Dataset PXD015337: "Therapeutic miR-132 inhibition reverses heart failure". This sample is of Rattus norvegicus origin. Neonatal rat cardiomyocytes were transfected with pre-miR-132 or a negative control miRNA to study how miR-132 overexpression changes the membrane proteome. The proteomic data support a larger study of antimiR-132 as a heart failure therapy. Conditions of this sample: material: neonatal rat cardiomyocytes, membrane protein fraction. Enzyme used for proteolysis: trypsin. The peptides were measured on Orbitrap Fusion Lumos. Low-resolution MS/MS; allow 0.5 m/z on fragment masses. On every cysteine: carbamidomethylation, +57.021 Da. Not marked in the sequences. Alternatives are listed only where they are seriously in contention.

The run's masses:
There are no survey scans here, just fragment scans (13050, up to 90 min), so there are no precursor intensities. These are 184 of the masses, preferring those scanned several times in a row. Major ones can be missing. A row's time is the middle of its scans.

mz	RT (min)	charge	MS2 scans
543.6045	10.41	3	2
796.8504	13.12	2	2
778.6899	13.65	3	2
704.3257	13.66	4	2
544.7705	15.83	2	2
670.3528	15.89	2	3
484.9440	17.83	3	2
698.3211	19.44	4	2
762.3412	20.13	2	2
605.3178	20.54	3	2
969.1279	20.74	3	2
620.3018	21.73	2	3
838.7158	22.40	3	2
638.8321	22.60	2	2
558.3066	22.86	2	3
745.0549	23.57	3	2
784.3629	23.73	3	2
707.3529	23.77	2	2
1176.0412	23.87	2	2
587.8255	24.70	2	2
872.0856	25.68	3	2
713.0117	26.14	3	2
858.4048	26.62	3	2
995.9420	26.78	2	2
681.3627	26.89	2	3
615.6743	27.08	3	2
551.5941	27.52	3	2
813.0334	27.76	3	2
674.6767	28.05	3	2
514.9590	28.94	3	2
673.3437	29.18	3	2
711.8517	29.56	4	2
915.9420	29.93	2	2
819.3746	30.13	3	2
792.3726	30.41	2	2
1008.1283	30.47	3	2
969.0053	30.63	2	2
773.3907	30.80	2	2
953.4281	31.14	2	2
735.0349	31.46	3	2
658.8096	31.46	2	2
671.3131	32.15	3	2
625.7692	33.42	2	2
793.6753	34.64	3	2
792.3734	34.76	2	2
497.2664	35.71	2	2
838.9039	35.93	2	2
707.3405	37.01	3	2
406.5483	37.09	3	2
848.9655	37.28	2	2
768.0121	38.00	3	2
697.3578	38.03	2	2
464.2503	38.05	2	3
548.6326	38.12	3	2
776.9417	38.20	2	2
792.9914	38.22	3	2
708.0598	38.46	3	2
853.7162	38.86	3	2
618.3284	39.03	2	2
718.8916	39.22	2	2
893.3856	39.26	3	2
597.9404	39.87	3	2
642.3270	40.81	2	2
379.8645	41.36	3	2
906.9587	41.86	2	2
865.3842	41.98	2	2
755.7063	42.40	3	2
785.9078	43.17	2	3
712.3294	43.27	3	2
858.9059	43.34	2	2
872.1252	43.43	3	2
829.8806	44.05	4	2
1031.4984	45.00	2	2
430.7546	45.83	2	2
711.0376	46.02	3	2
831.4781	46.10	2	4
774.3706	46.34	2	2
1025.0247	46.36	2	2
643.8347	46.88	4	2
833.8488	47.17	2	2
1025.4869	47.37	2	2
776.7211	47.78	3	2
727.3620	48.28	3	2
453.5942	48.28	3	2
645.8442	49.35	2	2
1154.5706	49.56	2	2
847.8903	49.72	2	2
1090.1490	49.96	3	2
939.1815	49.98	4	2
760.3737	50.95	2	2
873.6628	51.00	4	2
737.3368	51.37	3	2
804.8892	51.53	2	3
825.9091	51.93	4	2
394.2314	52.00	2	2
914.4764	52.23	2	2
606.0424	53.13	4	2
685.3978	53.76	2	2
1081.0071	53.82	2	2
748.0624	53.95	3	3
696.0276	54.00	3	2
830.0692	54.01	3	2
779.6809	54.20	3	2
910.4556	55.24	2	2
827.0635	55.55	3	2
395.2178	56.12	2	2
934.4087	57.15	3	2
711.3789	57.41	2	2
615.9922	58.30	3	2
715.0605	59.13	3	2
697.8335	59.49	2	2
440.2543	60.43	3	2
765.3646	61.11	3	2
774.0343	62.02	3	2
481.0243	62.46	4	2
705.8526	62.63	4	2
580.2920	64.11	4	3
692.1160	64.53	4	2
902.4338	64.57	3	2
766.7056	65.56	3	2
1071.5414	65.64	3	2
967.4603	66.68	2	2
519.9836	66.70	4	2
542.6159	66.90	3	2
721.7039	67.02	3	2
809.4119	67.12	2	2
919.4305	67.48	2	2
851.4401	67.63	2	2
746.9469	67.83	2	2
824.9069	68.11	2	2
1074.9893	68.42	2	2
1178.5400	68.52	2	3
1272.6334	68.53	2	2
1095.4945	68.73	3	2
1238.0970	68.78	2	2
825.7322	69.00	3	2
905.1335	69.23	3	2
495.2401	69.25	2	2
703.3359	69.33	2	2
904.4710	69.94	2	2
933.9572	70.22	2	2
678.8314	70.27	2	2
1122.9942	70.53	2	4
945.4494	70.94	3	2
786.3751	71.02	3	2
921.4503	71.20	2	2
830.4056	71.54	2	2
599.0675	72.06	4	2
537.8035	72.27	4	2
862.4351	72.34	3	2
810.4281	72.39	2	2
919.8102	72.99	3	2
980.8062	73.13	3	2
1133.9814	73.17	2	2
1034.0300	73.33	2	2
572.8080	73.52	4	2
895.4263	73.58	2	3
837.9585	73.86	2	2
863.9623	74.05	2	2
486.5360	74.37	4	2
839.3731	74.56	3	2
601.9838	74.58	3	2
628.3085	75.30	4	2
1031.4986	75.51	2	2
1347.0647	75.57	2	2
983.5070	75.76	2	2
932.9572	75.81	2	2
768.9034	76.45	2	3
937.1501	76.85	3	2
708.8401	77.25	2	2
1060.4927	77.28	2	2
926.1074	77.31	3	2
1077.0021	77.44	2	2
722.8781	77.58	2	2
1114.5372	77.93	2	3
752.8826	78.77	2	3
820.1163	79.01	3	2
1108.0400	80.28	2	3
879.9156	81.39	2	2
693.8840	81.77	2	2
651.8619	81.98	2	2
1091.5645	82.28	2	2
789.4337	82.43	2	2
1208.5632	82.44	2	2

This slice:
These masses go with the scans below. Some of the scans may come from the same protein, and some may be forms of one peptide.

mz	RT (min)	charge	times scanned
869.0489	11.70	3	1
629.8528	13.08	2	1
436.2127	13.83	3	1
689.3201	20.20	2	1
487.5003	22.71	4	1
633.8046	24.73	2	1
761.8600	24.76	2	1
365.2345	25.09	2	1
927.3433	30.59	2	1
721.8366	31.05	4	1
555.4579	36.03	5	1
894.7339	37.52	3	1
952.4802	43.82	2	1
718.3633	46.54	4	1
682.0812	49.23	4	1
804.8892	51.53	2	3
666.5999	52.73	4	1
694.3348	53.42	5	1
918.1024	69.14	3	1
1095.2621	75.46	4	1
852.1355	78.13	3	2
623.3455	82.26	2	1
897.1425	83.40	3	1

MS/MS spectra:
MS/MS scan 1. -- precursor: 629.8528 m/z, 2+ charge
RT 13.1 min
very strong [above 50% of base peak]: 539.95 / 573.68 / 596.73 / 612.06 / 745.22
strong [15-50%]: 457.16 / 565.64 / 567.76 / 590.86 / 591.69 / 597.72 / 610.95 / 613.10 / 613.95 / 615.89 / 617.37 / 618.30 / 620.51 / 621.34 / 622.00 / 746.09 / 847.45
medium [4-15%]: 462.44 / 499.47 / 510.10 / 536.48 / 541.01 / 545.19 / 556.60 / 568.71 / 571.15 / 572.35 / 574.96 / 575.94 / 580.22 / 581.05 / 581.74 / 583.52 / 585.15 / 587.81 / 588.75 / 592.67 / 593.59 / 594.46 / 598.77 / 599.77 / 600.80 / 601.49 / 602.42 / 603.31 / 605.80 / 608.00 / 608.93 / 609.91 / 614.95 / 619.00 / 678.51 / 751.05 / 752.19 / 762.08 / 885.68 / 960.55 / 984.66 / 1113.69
Explained peaks:
b5: 499.47
y10^2: 573.68
p-H2O^2: 620.51
y7: 847.45
y8: 960.55
b9: 984.66
Best match: IGQLSEKEVQK
Estimated probability: 99%
Protein: Nexilin (Nexn, Q9Z2J4)

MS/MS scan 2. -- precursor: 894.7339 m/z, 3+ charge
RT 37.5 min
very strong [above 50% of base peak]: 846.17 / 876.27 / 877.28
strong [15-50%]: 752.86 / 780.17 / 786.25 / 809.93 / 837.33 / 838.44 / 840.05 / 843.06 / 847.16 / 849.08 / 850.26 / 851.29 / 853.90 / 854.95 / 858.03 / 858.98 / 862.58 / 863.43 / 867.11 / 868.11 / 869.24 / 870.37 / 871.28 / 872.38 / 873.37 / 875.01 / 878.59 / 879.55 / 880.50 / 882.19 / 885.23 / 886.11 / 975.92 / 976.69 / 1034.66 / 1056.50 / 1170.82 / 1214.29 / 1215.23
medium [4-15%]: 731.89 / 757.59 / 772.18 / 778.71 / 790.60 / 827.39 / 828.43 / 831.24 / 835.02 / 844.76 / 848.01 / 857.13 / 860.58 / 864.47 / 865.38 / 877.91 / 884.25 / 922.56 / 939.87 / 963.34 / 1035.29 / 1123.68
Explained peaks:
b15-H2O^2: 840.05
y22^3: 843.06
y15^2: 846.17
b15^2: 849.08
y17^2: 975.92
y21^2: 1214.29
Best match: GVVSDNCYPFSGREQNDEASPTPR
Estimated probability: 90%
Protein: Tubulointerstitial nephritis antigen-like (Tinagl1, Q9EQT5)

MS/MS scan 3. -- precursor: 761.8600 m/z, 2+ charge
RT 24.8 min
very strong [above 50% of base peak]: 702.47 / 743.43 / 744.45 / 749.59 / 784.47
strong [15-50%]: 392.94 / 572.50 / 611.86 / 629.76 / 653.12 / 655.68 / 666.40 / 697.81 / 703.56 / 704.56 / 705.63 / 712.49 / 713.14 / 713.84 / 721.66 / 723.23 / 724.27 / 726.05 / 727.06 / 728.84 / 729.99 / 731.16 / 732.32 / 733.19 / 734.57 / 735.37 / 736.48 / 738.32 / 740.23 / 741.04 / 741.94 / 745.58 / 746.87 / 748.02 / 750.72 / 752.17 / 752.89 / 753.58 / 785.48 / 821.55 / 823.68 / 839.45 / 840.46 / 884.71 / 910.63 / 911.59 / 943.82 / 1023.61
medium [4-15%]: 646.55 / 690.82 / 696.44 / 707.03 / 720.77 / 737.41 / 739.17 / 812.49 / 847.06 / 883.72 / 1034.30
Explained peaks:
y10^2: 572.50
p-H2O^2: 752.89
Best match: YTDATSKYESVMK
Estimated probability: 90%
Protein: DnaJ homolog subfamily C member 3 (Dnajc3, Q9R0T3)

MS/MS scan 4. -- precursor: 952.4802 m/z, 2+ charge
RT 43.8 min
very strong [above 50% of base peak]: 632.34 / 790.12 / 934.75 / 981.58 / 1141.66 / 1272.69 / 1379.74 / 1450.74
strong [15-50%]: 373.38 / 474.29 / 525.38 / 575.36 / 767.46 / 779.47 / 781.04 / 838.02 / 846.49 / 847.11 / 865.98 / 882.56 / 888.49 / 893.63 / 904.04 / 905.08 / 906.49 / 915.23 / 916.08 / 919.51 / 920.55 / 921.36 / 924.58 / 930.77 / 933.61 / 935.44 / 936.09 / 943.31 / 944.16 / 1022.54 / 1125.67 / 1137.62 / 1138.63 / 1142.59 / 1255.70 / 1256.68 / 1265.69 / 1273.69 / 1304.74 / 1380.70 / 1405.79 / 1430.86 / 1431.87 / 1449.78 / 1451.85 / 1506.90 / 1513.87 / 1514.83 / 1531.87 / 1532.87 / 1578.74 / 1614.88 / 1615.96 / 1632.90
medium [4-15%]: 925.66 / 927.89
Explained peaks:
y3: 373.38
y4: 474.29
b5: 525.38
y5: 575.36
y6: 632.34
b7: 767.46
y7: 779.47
y14^2: 790.12
y15^2: 846.49
b8: 882.56
y8: 893.63
y9: 1022.54
b10: 1125.67
y10: 1137.62
y10 M+1: 1138.63
b11-NH3: 1255.70
b11-NH3 M+1: 1256.68
y11: 1265.69
b11: 1272.69
b11 M+1: 1273.69
y12: 1379.74
y12 M+1: 1380.70
b13: 1430.86
b13 M+1: 1431.87
y13: 1450.74
y13 M+1: 1451.85
b14-H2O: 1513.87
b14: 1531.87
b14 M+1: 1532.87
y14: 1578.74
b15-H2O: 1614.88
b15-H2O M+1: 1615.96
b15: 1632.90
Best match: VLIQANQDENFGTTTPR
Estimated probability: 99%
Protein: Nuclear pore complex protein Nup107 (Nup107, P52590)

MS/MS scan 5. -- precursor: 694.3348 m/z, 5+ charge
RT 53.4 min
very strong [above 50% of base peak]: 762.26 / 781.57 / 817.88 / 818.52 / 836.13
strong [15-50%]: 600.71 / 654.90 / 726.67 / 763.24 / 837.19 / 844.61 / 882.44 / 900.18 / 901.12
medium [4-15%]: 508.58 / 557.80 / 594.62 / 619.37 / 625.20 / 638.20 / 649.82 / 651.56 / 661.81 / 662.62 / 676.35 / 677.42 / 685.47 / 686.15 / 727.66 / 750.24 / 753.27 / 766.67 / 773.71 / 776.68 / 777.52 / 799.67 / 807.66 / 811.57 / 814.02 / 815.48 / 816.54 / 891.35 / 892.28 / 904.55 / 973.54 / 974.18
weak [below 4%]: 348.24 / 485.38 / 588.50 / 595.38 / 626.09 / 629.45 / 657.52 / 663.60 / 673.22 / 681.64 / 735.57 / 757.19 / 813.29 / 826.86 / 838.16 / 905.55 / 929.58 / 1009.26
Explained peaks:
b3: 348.24
b13^2: 726.67
y13^2: 750.24
b14^2 or b21^3: 762.26
y15^2: 836.13
y16^2: 900.18
y17^2: 973.54
Best match: SLFPGHPHSAYEQAFQGDESVRIDAMDVHVK
Estimated probability: 90%
Protein: Prolow-density lipoprotein receptor-related protein 1 (Lrp1, G3V928)

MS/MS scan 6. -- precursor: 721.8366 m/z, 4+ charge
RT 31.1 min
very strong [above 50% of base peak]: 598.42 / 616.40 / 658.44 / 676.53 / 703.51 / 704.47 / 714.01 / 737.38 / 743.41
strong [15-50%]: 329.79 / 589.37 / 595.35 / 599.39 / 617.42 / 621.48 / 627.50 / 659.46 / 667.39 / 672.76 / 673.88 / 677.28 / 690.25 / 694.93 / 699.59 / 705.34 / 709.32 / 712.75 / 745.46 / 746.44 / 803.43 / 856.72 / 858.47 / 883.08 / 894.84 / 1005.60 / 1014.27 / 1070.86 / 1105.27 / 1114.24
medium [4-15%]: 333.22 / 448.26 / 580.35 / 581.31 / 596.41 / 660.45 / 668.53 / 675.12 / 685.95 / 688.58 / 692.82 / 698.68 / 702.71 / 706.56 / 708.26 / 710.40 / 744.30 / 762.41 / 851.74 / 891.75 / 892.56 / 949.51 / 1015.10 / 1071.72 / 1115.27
Explained peaks:
y6^2: 329.79
y3: 333.22
y4: 448.26
b11^2: 580.35
y11^2 or b16^3: 595.35
y6: 658.44
y6 M+1: 659.46
b18^3: 676.53
y19^3: 694.93
b20^3: 743.41
y7: 745.46
y7 M+1: 746.44
b7: 803.43
y8: 858.47
b16-H2O^2: 883.08
y9: 1005.60
b18^2: 1014.27
b19^2: 1070.86
b20^2: 1114.24
Best match: AEREDSDGQGNHRENSPFLSPLDASR
Estimated probability: 90%
Protein: Solute carrier family 12 member 4 (Slc12a4, Q63632)

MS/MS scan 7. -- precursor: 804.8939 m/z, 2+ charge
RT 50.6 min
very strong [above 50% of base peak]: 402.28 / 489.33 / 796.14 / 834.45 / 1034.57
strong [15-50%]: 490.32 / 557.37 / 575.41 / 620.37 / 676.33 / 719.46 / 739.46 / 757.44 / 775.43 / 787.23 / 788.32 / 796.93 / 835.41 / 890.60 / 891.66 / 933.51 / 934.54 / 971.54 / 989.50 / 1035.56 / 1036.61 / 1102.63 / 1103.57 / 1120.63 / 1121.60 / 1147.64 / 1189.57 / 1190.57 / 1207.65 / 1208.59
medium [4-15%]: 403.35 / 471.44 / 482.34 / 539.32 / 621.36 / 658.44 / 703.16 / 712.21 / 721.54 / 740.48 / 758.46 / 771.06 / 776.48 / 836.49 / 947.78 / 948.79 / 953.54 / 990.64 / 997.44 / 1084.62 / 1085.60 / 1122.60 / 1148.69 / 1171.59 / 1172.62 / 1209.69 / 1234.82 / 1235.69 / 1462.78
Explained peaks:
y4: 402.28
y4 M+1: 403.35
y5: 489.33
y5 M+1: 490.32
b6-H2O: 557.37
b6: 575.41
y6: 620.37
y6 M+1: 621.36
b7-H2O: 658.44
b7: 676.33
y7: 719.46
b8-H2O: 757.44
b8-H2O M+1: 758.46
b8: 775.43
b8 M+1: 776.48
p-H2O^2: 796.14
y8: 834.45
y8 M+1: 835.41
b9: 890.60
y9: 933.51
y9 M+1: 934.54
b10-H2O: 971.54
b10: 989.50
b10 M+1: 990.64
y10: 1034.57
y10 M+1: 1035.56
b11-H2O: 1102.63
b11-H2O M+1: 1103.57
b11: 1120.63
b11 M+1: 1121.60
y11: 1147.64
y11 M+1: 1148.69
b12-H2O: 1189.57
b12-H2O M+1: 1190.57
b12: 1207.65
b12 M+1: 1208.59
y12: 1234.82
b15: 1462.78
Best match: ADTSSLTVDVMSPASK
Estimated probability: 99%
Protein: Golgi reassembly-stacking protein 2 (Gorasp2, Q9R064)

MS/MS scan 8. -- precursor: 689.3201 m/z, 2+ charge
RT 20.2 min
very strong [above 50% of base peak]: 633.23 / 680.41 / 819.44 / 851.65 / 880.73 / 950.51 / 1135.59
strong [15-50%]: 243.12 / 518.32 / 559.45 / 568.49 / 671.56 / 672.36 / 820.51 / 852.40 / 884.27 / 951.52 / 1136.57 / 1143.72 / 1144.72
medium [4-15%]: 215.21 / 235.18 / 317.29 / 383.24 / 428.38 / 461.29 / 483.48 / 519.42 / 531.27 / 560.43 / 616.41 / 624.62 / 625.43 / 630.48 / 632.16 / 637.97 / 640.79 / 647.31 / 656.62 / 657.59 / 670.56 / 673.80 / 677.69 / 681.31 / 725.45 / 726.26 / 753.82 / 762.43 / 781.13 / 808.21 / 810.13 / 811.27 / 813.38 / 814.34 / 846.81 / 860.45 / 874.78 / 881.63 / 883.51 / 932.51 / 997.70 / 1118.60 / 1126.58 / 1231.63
Explained peaks:
a2: 215.21
b2: 243.12
y6^2: 317.29
b4: 428.38
y4: 461.29
y5: 518.32
y5 M+1: 519.42
a5: 531.27
b5: 559.45
b5 M+1: 560.43
y11^2: 568.49
b6: 616.41
y6: 633.23
p-H2O^2: 680.41
y7: 762.43
y8: 819.44
y8 M+1: 820.51
b8: 860.45
y9-H2O: 932.51
y9: 950.51
y9 M+1: 951.52
y11: 1135.59
y11 M+1: 1136.57
b12: 1231.63
Best match: LEGQMGEDGNSIK
Estimated probability: 99%
Protein: Neural cell adhesion molecule 1 (Ncam1, P13596)

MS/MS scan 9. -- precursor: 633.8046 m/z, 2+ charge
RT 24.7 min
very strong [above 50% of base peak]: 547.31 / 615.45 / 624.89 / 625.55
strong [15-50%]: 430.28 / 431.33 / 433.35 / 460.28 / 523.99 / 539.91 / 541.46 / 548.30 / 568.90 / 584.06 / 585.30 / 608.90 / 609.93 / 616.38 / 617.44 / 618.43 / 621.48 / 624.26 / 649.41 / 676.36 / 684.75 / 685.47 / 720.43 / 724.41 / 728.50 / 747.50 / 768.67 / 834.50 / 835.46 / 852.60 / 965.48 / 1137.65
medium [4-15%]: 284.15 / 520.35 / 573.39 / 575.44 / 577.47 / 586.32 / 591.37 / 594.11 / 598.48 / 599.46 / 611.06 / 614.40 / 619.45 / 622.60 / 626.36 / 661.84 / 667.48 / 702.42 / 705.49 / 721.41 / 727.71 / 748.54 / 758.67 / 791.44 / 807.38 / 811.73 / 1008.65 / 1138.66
Explained peaks:
b3-H2O: 284.15
b4: 433.35
y4: 460.28
b5: 520.35
y10^2: 539.91
y5: 547.31
y5 M+1: 548.30
b6-H2O: 573.39
b6: 591.37
p-H2O^2: 624.89
y6: 676.36
b7-H2O: 702.42
b7: 720.43
b7 M+1: 721.41
y7: 747.50
y7 M+1: 748.54
b8: 807.38
y8: 834.50
y8 M+1: 835.46
y9: 965.48
Best match: TSLMSAESPTSR
Estimated probability: 99%
Protein: Presenilin-2 (Psen2, O88777)

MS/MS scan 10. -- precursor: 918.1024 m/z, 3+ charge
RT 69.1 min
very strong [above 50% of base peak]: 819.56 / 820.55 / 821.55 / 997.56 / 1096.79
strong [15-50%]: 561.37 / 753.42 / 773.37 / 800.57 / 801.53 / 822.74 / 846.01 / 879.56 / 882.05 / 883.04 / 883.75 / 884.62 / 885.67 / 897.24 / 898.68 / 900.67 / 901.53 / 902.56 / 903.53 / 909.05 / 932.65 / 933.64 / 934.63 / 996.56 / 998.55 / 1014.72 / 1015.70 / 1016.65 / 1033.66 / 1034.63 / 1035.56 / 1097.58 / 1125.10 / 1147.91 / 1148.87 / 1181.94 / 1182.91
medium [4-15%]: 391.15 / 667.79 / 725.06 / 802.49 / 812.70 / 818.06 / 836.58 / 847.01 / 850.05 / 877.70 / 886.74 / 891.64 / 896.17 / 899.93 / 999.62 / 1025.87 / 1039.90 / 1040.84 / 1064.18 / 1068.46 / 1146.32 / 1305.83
Explained peaks:
y3: 391.15
y5: 561.37
b12^2: 667.79
y7: 773.37
b16^2: 846.01
y8: 933.64
y8 M+1: 934.63
b19^2: 1039.90
b20^2: 1096.79
b21^2: 1125.10
b22^2: 1181.94
Best match: FARPCTQMEAAAIGGEECVLGLTDR
Estimated probability: 90%
Protein: Elongator complex protein 1 (Elp1, Q8VHU4)

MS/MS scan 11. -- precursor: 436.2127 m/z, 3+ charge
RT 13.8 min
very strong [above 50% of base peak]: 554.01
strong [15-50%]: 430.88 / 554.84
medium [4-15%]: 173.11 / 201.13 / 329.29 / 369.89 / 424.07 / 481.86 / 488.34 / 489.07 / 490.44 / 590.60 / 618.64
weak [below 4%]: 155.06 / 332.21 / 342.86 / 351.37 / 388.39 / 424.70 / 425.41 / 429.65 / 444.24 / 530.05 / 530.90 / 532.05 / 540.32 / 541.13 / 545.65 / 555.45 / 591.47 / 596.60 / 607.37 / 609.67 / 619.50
Explained peaks:
a2: 173.11
b2: 201.13
y8^2: 424.07
y9^2: 488.34
y10^2: 554.01
y11^2: 618.64
Best match: AEMEAAVAACKR
Estimated probability: 90%
Protein: Methylmalonate-semialdehyde/malonate-semialdehyde dehydrogenase [acylating], mitochondrial (Aldh6a1, Q02253)

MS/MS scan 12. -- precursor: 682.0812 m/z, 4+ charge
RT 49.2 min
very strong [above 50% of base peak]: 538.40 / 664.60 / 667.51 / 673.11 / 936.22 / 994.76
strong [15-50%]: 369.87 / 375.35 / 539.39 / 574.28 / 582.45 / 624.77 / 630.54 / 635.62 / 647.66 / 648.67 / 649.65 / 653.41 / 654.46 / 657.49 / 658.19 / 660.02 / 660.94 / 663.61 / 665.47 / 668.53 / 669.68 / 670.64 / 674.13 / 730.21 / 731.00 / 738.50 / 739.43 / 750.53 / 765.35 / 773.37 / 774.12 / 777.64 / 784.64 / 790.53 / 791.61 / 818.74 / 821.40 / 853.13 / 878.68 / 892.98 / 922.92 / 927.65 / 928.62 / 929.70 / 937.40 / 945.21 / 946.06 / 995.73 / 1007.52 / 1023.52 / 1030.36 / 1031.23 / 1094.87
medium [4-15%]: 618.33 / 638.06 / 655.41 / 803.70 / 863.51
Explained peaks:
y6^2: 369.87
y3: 375.35
y4: 538.40
y4 M+1: 539.39
b17^3: 630.54
b18^3: 663.61
y5: 667.51
y5 M+1: 668.53
y6: 738.50
y6 M+1: 739.43
y14^2: 790.53
y22^3: 821.40
b15^2: 853.13
b17^2: 945.21
b18^2: 994.76
b19^2: 1030.36
b20^2: 1094.87
Best match: YTDATSKYESVMKAEPSVAEYTVR
Estimated probability: 90%
Protein: DnaJ homolog subfamily C member 3 (Dnajc3, Q9R0T3)

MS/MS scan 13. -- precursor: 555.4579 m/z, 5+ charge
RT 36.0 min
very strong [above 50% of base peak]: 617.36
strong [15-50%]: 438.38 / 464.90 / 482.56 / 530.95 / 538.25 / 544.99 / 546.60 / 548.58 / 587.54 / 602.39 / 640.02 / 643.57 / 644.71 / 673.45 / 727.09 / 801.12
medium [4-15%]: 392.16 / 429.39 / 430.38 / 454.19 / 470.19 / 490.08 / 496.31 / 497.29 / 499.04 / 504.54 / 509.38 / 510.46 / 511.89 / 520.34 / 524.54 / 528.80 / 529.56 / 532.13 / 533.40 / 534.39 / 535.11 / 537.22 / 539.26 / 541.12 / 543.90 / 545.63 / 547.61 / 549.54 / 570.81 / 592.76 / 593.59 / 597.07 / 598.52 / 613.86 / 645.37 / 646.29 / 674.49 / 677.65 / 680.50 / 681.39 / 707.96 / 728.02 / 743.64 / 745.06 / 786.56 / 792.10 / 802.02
Explained peaks:
b9^2 or b14^3: 530.95
y12^2: 643.57
b12^2: 680.50
y13^2: 707.96
b13^2: 745.06
y15^2: 801.12
Best match: RKFDDGEDPLDAETQQGGGSNPFHR
Estimated probability: 90%
Protein: DnaJ homolog subfamily C member 3 (Dnajc3, Q9R0T3)

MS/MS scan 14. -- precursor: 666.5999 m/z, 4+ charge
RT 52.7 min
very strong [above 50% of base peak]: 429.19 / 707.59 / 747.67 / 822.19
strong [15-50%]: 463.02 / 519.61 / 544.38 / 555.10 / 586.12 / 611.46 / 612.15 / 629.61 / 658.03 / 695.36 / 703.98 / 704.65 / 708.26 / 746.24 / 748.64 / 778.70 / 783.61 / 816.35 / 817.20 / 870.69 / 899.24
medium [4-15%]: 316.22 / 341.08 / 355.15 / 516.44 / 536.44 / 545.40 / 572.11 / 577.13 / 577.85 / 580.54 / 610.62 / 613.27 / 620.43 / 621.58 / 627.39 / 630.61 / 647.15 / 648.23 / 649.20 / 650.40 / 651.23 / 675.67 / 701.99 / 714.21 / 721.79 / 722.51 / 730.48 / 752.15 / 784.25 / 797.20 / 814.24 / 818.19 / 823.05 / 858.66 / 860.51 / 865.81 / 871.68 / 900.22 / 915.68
Explained peaks:
b3: 316.22
b4: 429.19
y5 or y10^2: 463.02
b10^2: 536.44
b5: 544.38
y12^2: 555.10
b11^2: 586.12
y13^2: 611.46
y14^2: 647.15
b13^2: 658.03
y15^2: 675.67
y16^2: 703.98
y23^3: 707.59
b15^2: 721.79
y8: 730.48
y17^2: 747.67
b16^2: 778.70
y18^2: 797.20
b17^2: 814.24
b18^2: 870.69
b19^2: 899.24
Best match: SLDLDPSKTNVSGGAIALGHPLGGSGSR
Estimated probability: 99%
Protein: 3-ketoacyl-CoA thiolase, mitochondrial (Acaa2, P13437)

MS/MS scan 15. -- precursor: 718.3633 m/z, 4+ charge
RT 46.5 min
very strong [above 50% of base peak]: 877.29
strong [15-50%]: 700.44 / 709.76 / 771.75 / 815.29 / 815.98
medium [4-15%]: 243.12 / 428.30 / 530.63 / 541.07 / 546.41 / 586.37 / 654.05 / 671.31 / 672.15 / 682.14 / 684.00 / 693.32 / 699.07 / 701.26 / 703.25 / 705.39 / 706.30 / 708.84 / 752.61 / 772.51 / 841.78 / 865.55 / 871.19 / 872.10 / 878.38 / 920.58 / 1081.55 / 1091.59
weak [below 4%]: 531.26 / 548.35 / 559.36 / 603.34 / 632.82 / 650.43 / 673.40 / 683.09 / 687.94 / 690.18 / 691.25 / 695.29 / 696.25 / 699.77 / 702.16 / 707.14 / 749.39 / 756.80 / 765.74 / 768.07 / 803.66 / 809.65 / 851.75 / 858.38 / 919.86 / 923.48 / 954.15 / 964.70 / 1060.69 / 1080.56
Compared with scan 8, this peptide measures about 1492.80 Da heavier. The peaks in common include that scan's b2, b4 and b5.
Explained peaks:
b2: 243.12
b4: 428.30
b5: 559.36
y6: 586.37
y20^3: 709.76
y22^3: 771.75
y23^3: 815.29
y25-H2O^3 or y25-NH3^3: 871.19
y16^2: 877.29
y17^2: 920.58
Best match: LEGQMGEDGNSIKVNLIKQDDGGSPIR
Estimated probability: 99%
Protein: Neural cell adhesion molecule 1 (Ncam1, P13596)

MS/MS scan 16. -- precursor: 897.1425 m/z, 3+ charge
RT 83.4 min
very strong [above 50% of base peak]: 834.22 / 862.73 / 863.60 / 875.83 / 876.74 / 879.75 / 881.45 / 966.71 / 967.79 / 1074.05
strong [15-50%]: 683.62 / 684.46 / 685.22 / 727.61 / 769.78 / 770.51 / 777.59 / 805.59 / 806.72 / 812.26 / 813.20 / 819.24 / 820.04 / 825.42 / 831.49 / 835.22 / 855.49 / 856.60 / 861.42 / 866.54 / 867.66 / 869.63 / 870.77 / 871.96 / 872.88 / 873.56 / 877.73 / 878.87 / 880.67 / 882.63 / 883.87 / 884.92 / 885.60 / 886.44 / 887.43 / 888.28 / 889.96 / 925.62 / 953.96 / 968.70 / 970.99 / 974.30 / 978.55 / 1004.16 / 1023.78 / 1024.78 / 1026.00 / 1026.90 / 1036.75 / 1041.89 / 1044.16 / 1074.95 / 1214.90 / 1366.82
Explained peaks:
b13^2: 683.62
y8: 770.51
b15^2: 777.59
b16^2: 834.22
y18^2: 861.42
b17^2: 862.73
y9: 869.63
y10: 966.71
y10 M+1: 967.79
y11: 1023.78
y11 M+1: 1024.78
Best match: VVGYFVSGCDPAIMGIGPVPAITGALK
Estimated probability: 60%
Protein: 3-ketoacyl-CoA thiolase, mitochondrial (Acaa2, P13437), if the peptide is right

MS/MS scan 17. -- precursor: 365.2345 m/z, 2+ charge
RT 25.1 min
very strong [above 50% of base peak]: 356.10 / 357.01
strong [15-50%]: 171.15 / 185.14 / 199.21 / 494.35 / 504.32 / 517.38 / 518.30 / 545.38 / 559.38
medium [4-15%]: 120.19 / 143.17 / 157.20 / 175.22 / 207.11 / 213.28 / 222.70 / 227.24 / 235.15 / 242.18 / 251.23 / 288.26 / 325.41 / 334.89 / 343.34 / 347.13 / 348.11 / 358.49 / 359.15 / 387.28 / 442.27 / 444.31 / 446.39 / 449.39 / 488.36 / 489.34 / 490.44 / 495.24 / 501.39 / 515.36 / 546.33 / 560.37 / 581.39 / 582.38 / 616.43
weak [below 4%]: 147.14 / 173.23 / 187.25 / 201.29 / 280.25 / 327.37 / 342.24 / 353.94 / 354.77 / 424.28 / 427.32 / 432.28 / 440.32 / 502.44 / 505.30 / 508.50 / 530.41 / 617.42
Explained peaks:
a2: 143.17
b2: 171.15
y1: 175.22
b3: 242.18
y2: 288.26
p-H2O^2: 356.10
y3: 387.28
b5-H2O: 424.28
b5: 442.27
y4: 488.36
y4 M+1: 489.34
y5: 559.38
y5 M+1: 560.37
Best match: GLATVIR
Estimated probability: 70%

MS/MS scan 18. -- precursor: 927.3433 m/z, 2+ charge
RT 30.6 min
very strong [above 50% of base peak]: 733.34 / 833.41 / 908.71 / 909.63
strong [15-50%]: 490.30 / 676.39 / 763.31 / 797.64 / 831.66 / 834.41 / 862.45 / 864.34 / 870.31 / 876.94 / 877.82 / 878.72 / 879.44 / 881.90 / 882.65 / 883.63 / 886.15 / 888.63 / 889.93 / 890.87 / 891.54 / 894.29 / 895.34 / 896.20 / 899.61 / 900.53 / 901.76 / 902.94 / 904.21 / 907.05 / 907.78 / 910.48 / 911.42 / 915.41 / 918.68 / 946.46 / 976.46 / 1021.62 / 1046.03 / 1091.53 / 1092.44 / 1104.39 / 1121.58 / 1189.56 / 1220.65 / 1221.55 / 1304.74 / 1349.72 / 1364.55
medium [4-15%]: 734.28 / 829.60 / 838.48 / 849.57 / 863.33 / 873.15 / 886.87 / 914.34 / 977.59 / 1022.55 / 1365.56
Explained peaks:
y3: 490.30
y5: 676.39
y6: 733.34
y6 M+1: 734.28
b6: 763.31
y7: 862.45
y7 M+1: 863.33
p-H2O^2: 918.68
y8: 976.46
y8 M+1: 977.59
y9: 1091.53
y9 M+1: 1092.44
b9-NH3: 1104.39
b9: 1121.58
y10: 1220.65
y10 M+1: 1221.55
y11: 1349.72
b12: 1364.55
b12 M+1: 1365.56
Best match: MDEEEEDNEGGEWER
Estimated probability: 99%
Protein: Eukaryotic translation initiation factor 3 subunit C (Eif3c, B5DFC8)

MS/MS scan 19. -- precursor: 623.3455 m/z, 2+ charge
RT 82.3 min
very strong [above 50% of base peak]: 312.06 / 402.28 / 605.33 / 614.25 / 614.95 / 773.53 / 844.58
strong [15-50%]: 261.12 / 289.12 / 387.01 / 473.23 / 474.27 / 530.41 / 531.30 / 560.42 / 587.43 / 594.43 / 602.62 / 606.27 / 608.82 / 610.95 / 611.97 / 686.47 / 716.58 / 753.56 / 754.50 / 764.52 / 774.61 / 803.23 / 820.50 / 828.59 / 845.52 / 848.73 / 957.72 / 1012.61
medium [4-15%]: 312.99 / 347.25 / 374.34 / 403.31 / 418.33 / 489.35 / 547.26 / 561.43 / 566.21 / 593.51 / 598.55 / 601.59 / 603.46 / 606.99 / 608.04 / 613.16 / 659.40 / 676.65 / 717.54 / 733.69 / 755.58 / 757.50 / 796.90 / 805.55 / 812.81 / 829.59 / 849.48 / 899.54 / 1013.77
Explained peaks:
b3: 347.25
y3: 402.28
y3 M+1: 403.31
b4: 418.33
y4: 473.23
y4 M+1: 474.27
b5: 489.35
p-H2O^2: 614.25
y6: 757.50
b7: 773.53
b7 M+1: 774.61
y7: 828.59
b8: 844.58
b8 M+1: 845.52
y8: 899.54
Best match: AM(ox)QAAKRANIR
Estimated probability: 95%
Protein: Splicing factor 3B subunit 6 (Sf3b6, A6HAJ3)

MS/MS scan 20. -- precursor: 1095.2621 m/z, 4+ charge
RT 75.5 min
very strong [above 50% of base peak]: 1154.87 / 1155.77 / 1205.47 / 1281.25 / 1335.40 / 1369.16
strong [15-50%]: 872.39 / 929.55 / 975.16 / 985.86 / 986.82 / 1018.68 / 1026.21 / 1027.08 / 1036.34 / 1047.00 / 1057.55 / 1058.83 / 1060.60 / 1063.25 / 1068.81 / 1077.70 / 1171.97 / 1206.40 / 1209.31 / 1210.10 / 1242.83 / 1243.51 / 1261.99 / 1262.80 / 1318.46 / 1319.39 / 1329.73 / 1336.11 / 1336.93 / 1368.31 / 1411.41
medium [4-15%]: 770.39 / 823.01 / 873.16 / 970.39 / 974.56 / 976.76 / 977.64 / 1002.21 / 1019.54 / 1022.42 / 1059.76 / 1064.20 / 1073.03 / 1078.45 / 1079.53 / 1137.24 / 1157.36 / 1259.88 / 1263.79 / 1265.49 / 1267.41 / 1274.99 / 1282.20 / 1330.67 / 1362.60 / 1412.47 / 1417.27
Explained peaks:
b13^2: 823.01
b14^2: 872.39
b8: 970.39
y22^2: 1154.87
y23^2: 1205.47
y24^2: 1261.99
y25^2: 1318.46
Best match: LYVYNTDTDNCREVIITPNSAWGGEGSLGCGIGYGYLHR
Estimated probability: 90%
Protein: Golgi reassembly-stacking protein 2 (Gorasp2, Q9R064)

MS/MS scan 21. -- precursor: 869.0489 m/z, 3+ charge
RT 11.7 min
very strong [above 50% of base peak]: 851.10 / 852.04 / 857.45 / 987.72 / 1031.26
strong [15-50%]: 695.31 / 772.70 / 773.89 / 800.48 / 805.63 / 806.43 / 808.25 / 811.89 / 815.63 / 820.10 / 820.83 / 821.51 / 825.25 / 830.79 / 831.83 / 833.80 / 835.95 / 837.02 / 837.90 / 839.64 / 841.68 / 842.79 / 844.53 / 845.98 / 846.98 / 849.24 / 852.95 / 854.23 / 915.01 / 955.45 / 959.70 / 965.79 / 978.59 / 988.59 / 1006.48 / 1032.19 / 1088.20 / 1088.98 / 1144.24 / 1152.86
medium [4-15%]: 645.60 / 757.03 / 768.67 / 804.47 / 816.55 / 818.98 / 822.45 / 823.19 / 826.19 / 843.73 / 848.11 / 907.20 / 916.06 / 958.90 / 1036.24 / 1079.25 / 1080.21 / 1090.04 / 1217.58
Explained peaks:
y12^2: 645.60
y6: 695.31
y15^2: 808.25
y23^3: 811.89
y18^2: 958.90
y19^2: 987.72
y20^2: 1031.26
y21^2: 1088.20
Best match: ATEENSGSQSPEVSSSDSMPEGHKK
Estimated probability: 99%
Protein: Golgin subfamily A member 5 (Golga5, Q3ZU82)

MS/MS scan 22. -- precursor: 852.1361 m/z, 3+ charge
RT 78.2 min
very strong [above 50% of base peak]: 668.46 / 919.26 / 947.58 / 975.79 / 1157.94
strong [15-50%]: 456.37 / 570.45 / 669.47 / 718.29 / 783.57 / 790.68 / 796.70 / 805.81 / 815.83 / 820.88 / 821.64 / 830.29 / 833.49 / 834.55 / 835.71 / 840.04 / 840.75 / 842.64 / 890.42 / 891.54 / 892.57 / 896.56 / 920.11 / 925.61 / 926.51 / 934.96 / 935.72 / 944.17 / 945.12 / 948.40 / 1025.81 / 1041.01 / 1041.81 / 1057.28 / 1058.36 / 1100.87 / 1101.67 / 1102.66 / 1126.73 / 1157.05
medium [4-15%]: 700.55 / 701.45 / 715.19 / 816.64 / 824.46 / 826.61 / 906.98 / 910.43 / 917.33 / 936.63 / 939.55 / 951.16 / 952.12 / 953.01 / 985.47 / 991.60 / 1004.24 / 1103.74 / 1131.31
Explained peaks:
y4: 456.37
y6: 668.46
y6 M+1: 669.47
b6-NH3: 701.45
b13^2: 715.19
y7: 783.57
y14^2: 796.70
b15^2: 830.29
y8: 896.56
y17^2: 919.26
b17^2: 944.17
y18^2: 975.79
y19^2: 1057.28
y20^2: 1100.87
y10: 1126.73
Best match: QLLSYIGSTRPLVTELDPDAPIR
Estimated probability: 99%
Protein: Nuclear pore complex protein Nup107 (Nup107, P52590)

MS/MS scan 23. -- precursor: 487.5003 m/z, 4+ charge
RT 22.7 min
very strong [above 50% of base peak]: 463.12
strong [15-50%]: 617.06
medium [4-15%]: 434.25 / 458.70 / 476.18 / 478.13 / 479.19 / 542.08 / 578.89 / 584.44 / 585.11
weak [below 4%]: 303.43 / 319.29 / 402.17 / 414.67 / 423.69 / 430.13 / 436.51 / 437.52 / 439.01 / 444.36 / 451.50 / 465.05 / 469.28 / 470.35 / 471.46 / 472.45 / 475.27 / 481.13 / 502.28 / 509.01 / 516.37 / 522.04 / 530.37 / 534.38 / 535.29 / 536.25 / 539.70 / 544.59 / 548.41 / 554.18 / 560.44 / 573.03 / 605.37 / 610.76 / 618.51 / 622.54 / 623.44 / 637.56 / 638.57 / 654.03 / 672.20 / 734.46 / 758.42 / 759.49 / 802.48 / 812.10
Explained peaks:
y3: 463.12
y13^3 or y9-H2O^2: 479.19
y15^3 or b10-H2O^2: 542.08
y16^3: 584.44
y5: 605.37
y17^3: 617.06
b12^2: 622.54
Best match: VPQSTKAEMEAAVAACKR
Estimated probability: 99%
Protein: Methylmalonate-semialdehyde/malonate-semialdehyde dehydrogenase [acylating], mitochondrial (Aldh6a1, Q02253)

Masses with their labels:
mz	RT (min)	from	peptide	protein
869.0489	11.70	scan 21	ATEENSGSQSPEVSSSDSMPEGHKK	Golga5
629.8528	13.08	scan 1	IGQLSEKEVQK	Nexn
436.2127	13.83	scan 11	AEMEAAVAACKR	Aldh6a1
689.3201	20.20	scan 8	LEGQMGEDGNSIK	Ncam1
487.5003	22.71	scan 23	VPQSTKAEMEAAVAACKR	Aldh6a1
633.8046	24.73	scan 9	TSLMSAESPTSR	Psen2
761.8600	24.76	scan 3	YTDATSKYESVMK	Dnajc3
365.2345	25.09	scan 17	GLATVIR (uncertain)	-
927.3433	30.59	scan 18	MDEEEEDNEGGEWER	Eif3c
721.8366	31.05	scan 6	AEREDSDGQGNHRENSPFLSPLDASR	Slc12a4
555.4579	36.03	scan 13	RKFDDGEDPLDAETQQGGGSNPFHR	Dnajc3
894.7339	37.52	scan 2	GVVSDNCYPFSGREQNDEASPTPR	Tinagl1
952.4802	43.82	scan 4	VLIQANQDENFGTTTPR	Nup107
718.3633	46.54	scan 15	LEGQMGEDGNSIKVNLIKQDDGGSPIR	Ncam1
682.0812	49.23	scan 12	YTDATSKYESVMKAEPSVAEYTVR	Dnajc3
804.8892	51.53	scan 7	ADTSSLTVDVMSPASK	Gorasp2
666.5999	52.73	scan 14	SLDLDPSKTNVSGGAIALGHPLGGSGSR	Acaa2
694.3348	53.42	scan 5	SLFPGHPHSAYEQAFQGDESVRIDAMDVHVK	Lrp1
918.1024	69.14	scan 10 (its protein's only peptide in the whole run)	FARPCTQMEAAAIGGEECVLGLTDR	Elp1 (rests on one peptide)
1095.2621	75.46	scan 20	LYVYNTDTDNCREVIITPNSAWGGEGSLGCGIGYGYLHR	Gorasp2
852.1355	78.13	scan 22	QLLSYIGSTRPLVTELDPDAPIR	Nup107
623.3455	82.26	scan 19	AM(ox)QAAKRANIR	Sf3b6
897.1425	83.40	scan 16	VVGYFVSGCDPAIMGIGPVPAITGALK (uncertain)	Acaa2, if the peptide is right

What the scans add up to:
- Scans 3, 12 and 13: 3 peptides of DnaJ homolog subfamily C member 3 (Dnajc3, Q9R0T3). These scans cover residues 284-307 and 456-480 of its 504 residues.
- Scans 4 and 22: 2 peptides of Nuclear pore complex protein Nup107 (Nup107, P52590). These scans cover residues 32-48 and 309-331 of its 926 residues.
- Scans 7 and 20: 2 peptides of Golgi reassembly-stacking protein 2 (Gorasp2, Q9R064). These scans cover residues 163-201 and 407-422 of its 454 residues.
- Scans 8 and 15: 2 peptides of Neural cell adhesion molecule 1 (Ncam1, P13596). These scans cover residues 617-643 of its 858 residues.
- Scans 11 and 23: 2 peptides of Methylmalonate-semialdehyde/malonate-semialdehyde dehydrogenase [acylating], mitochondrial (Aldh6a1, Q02253). These scans cover residues 71-88 of its 535 residues.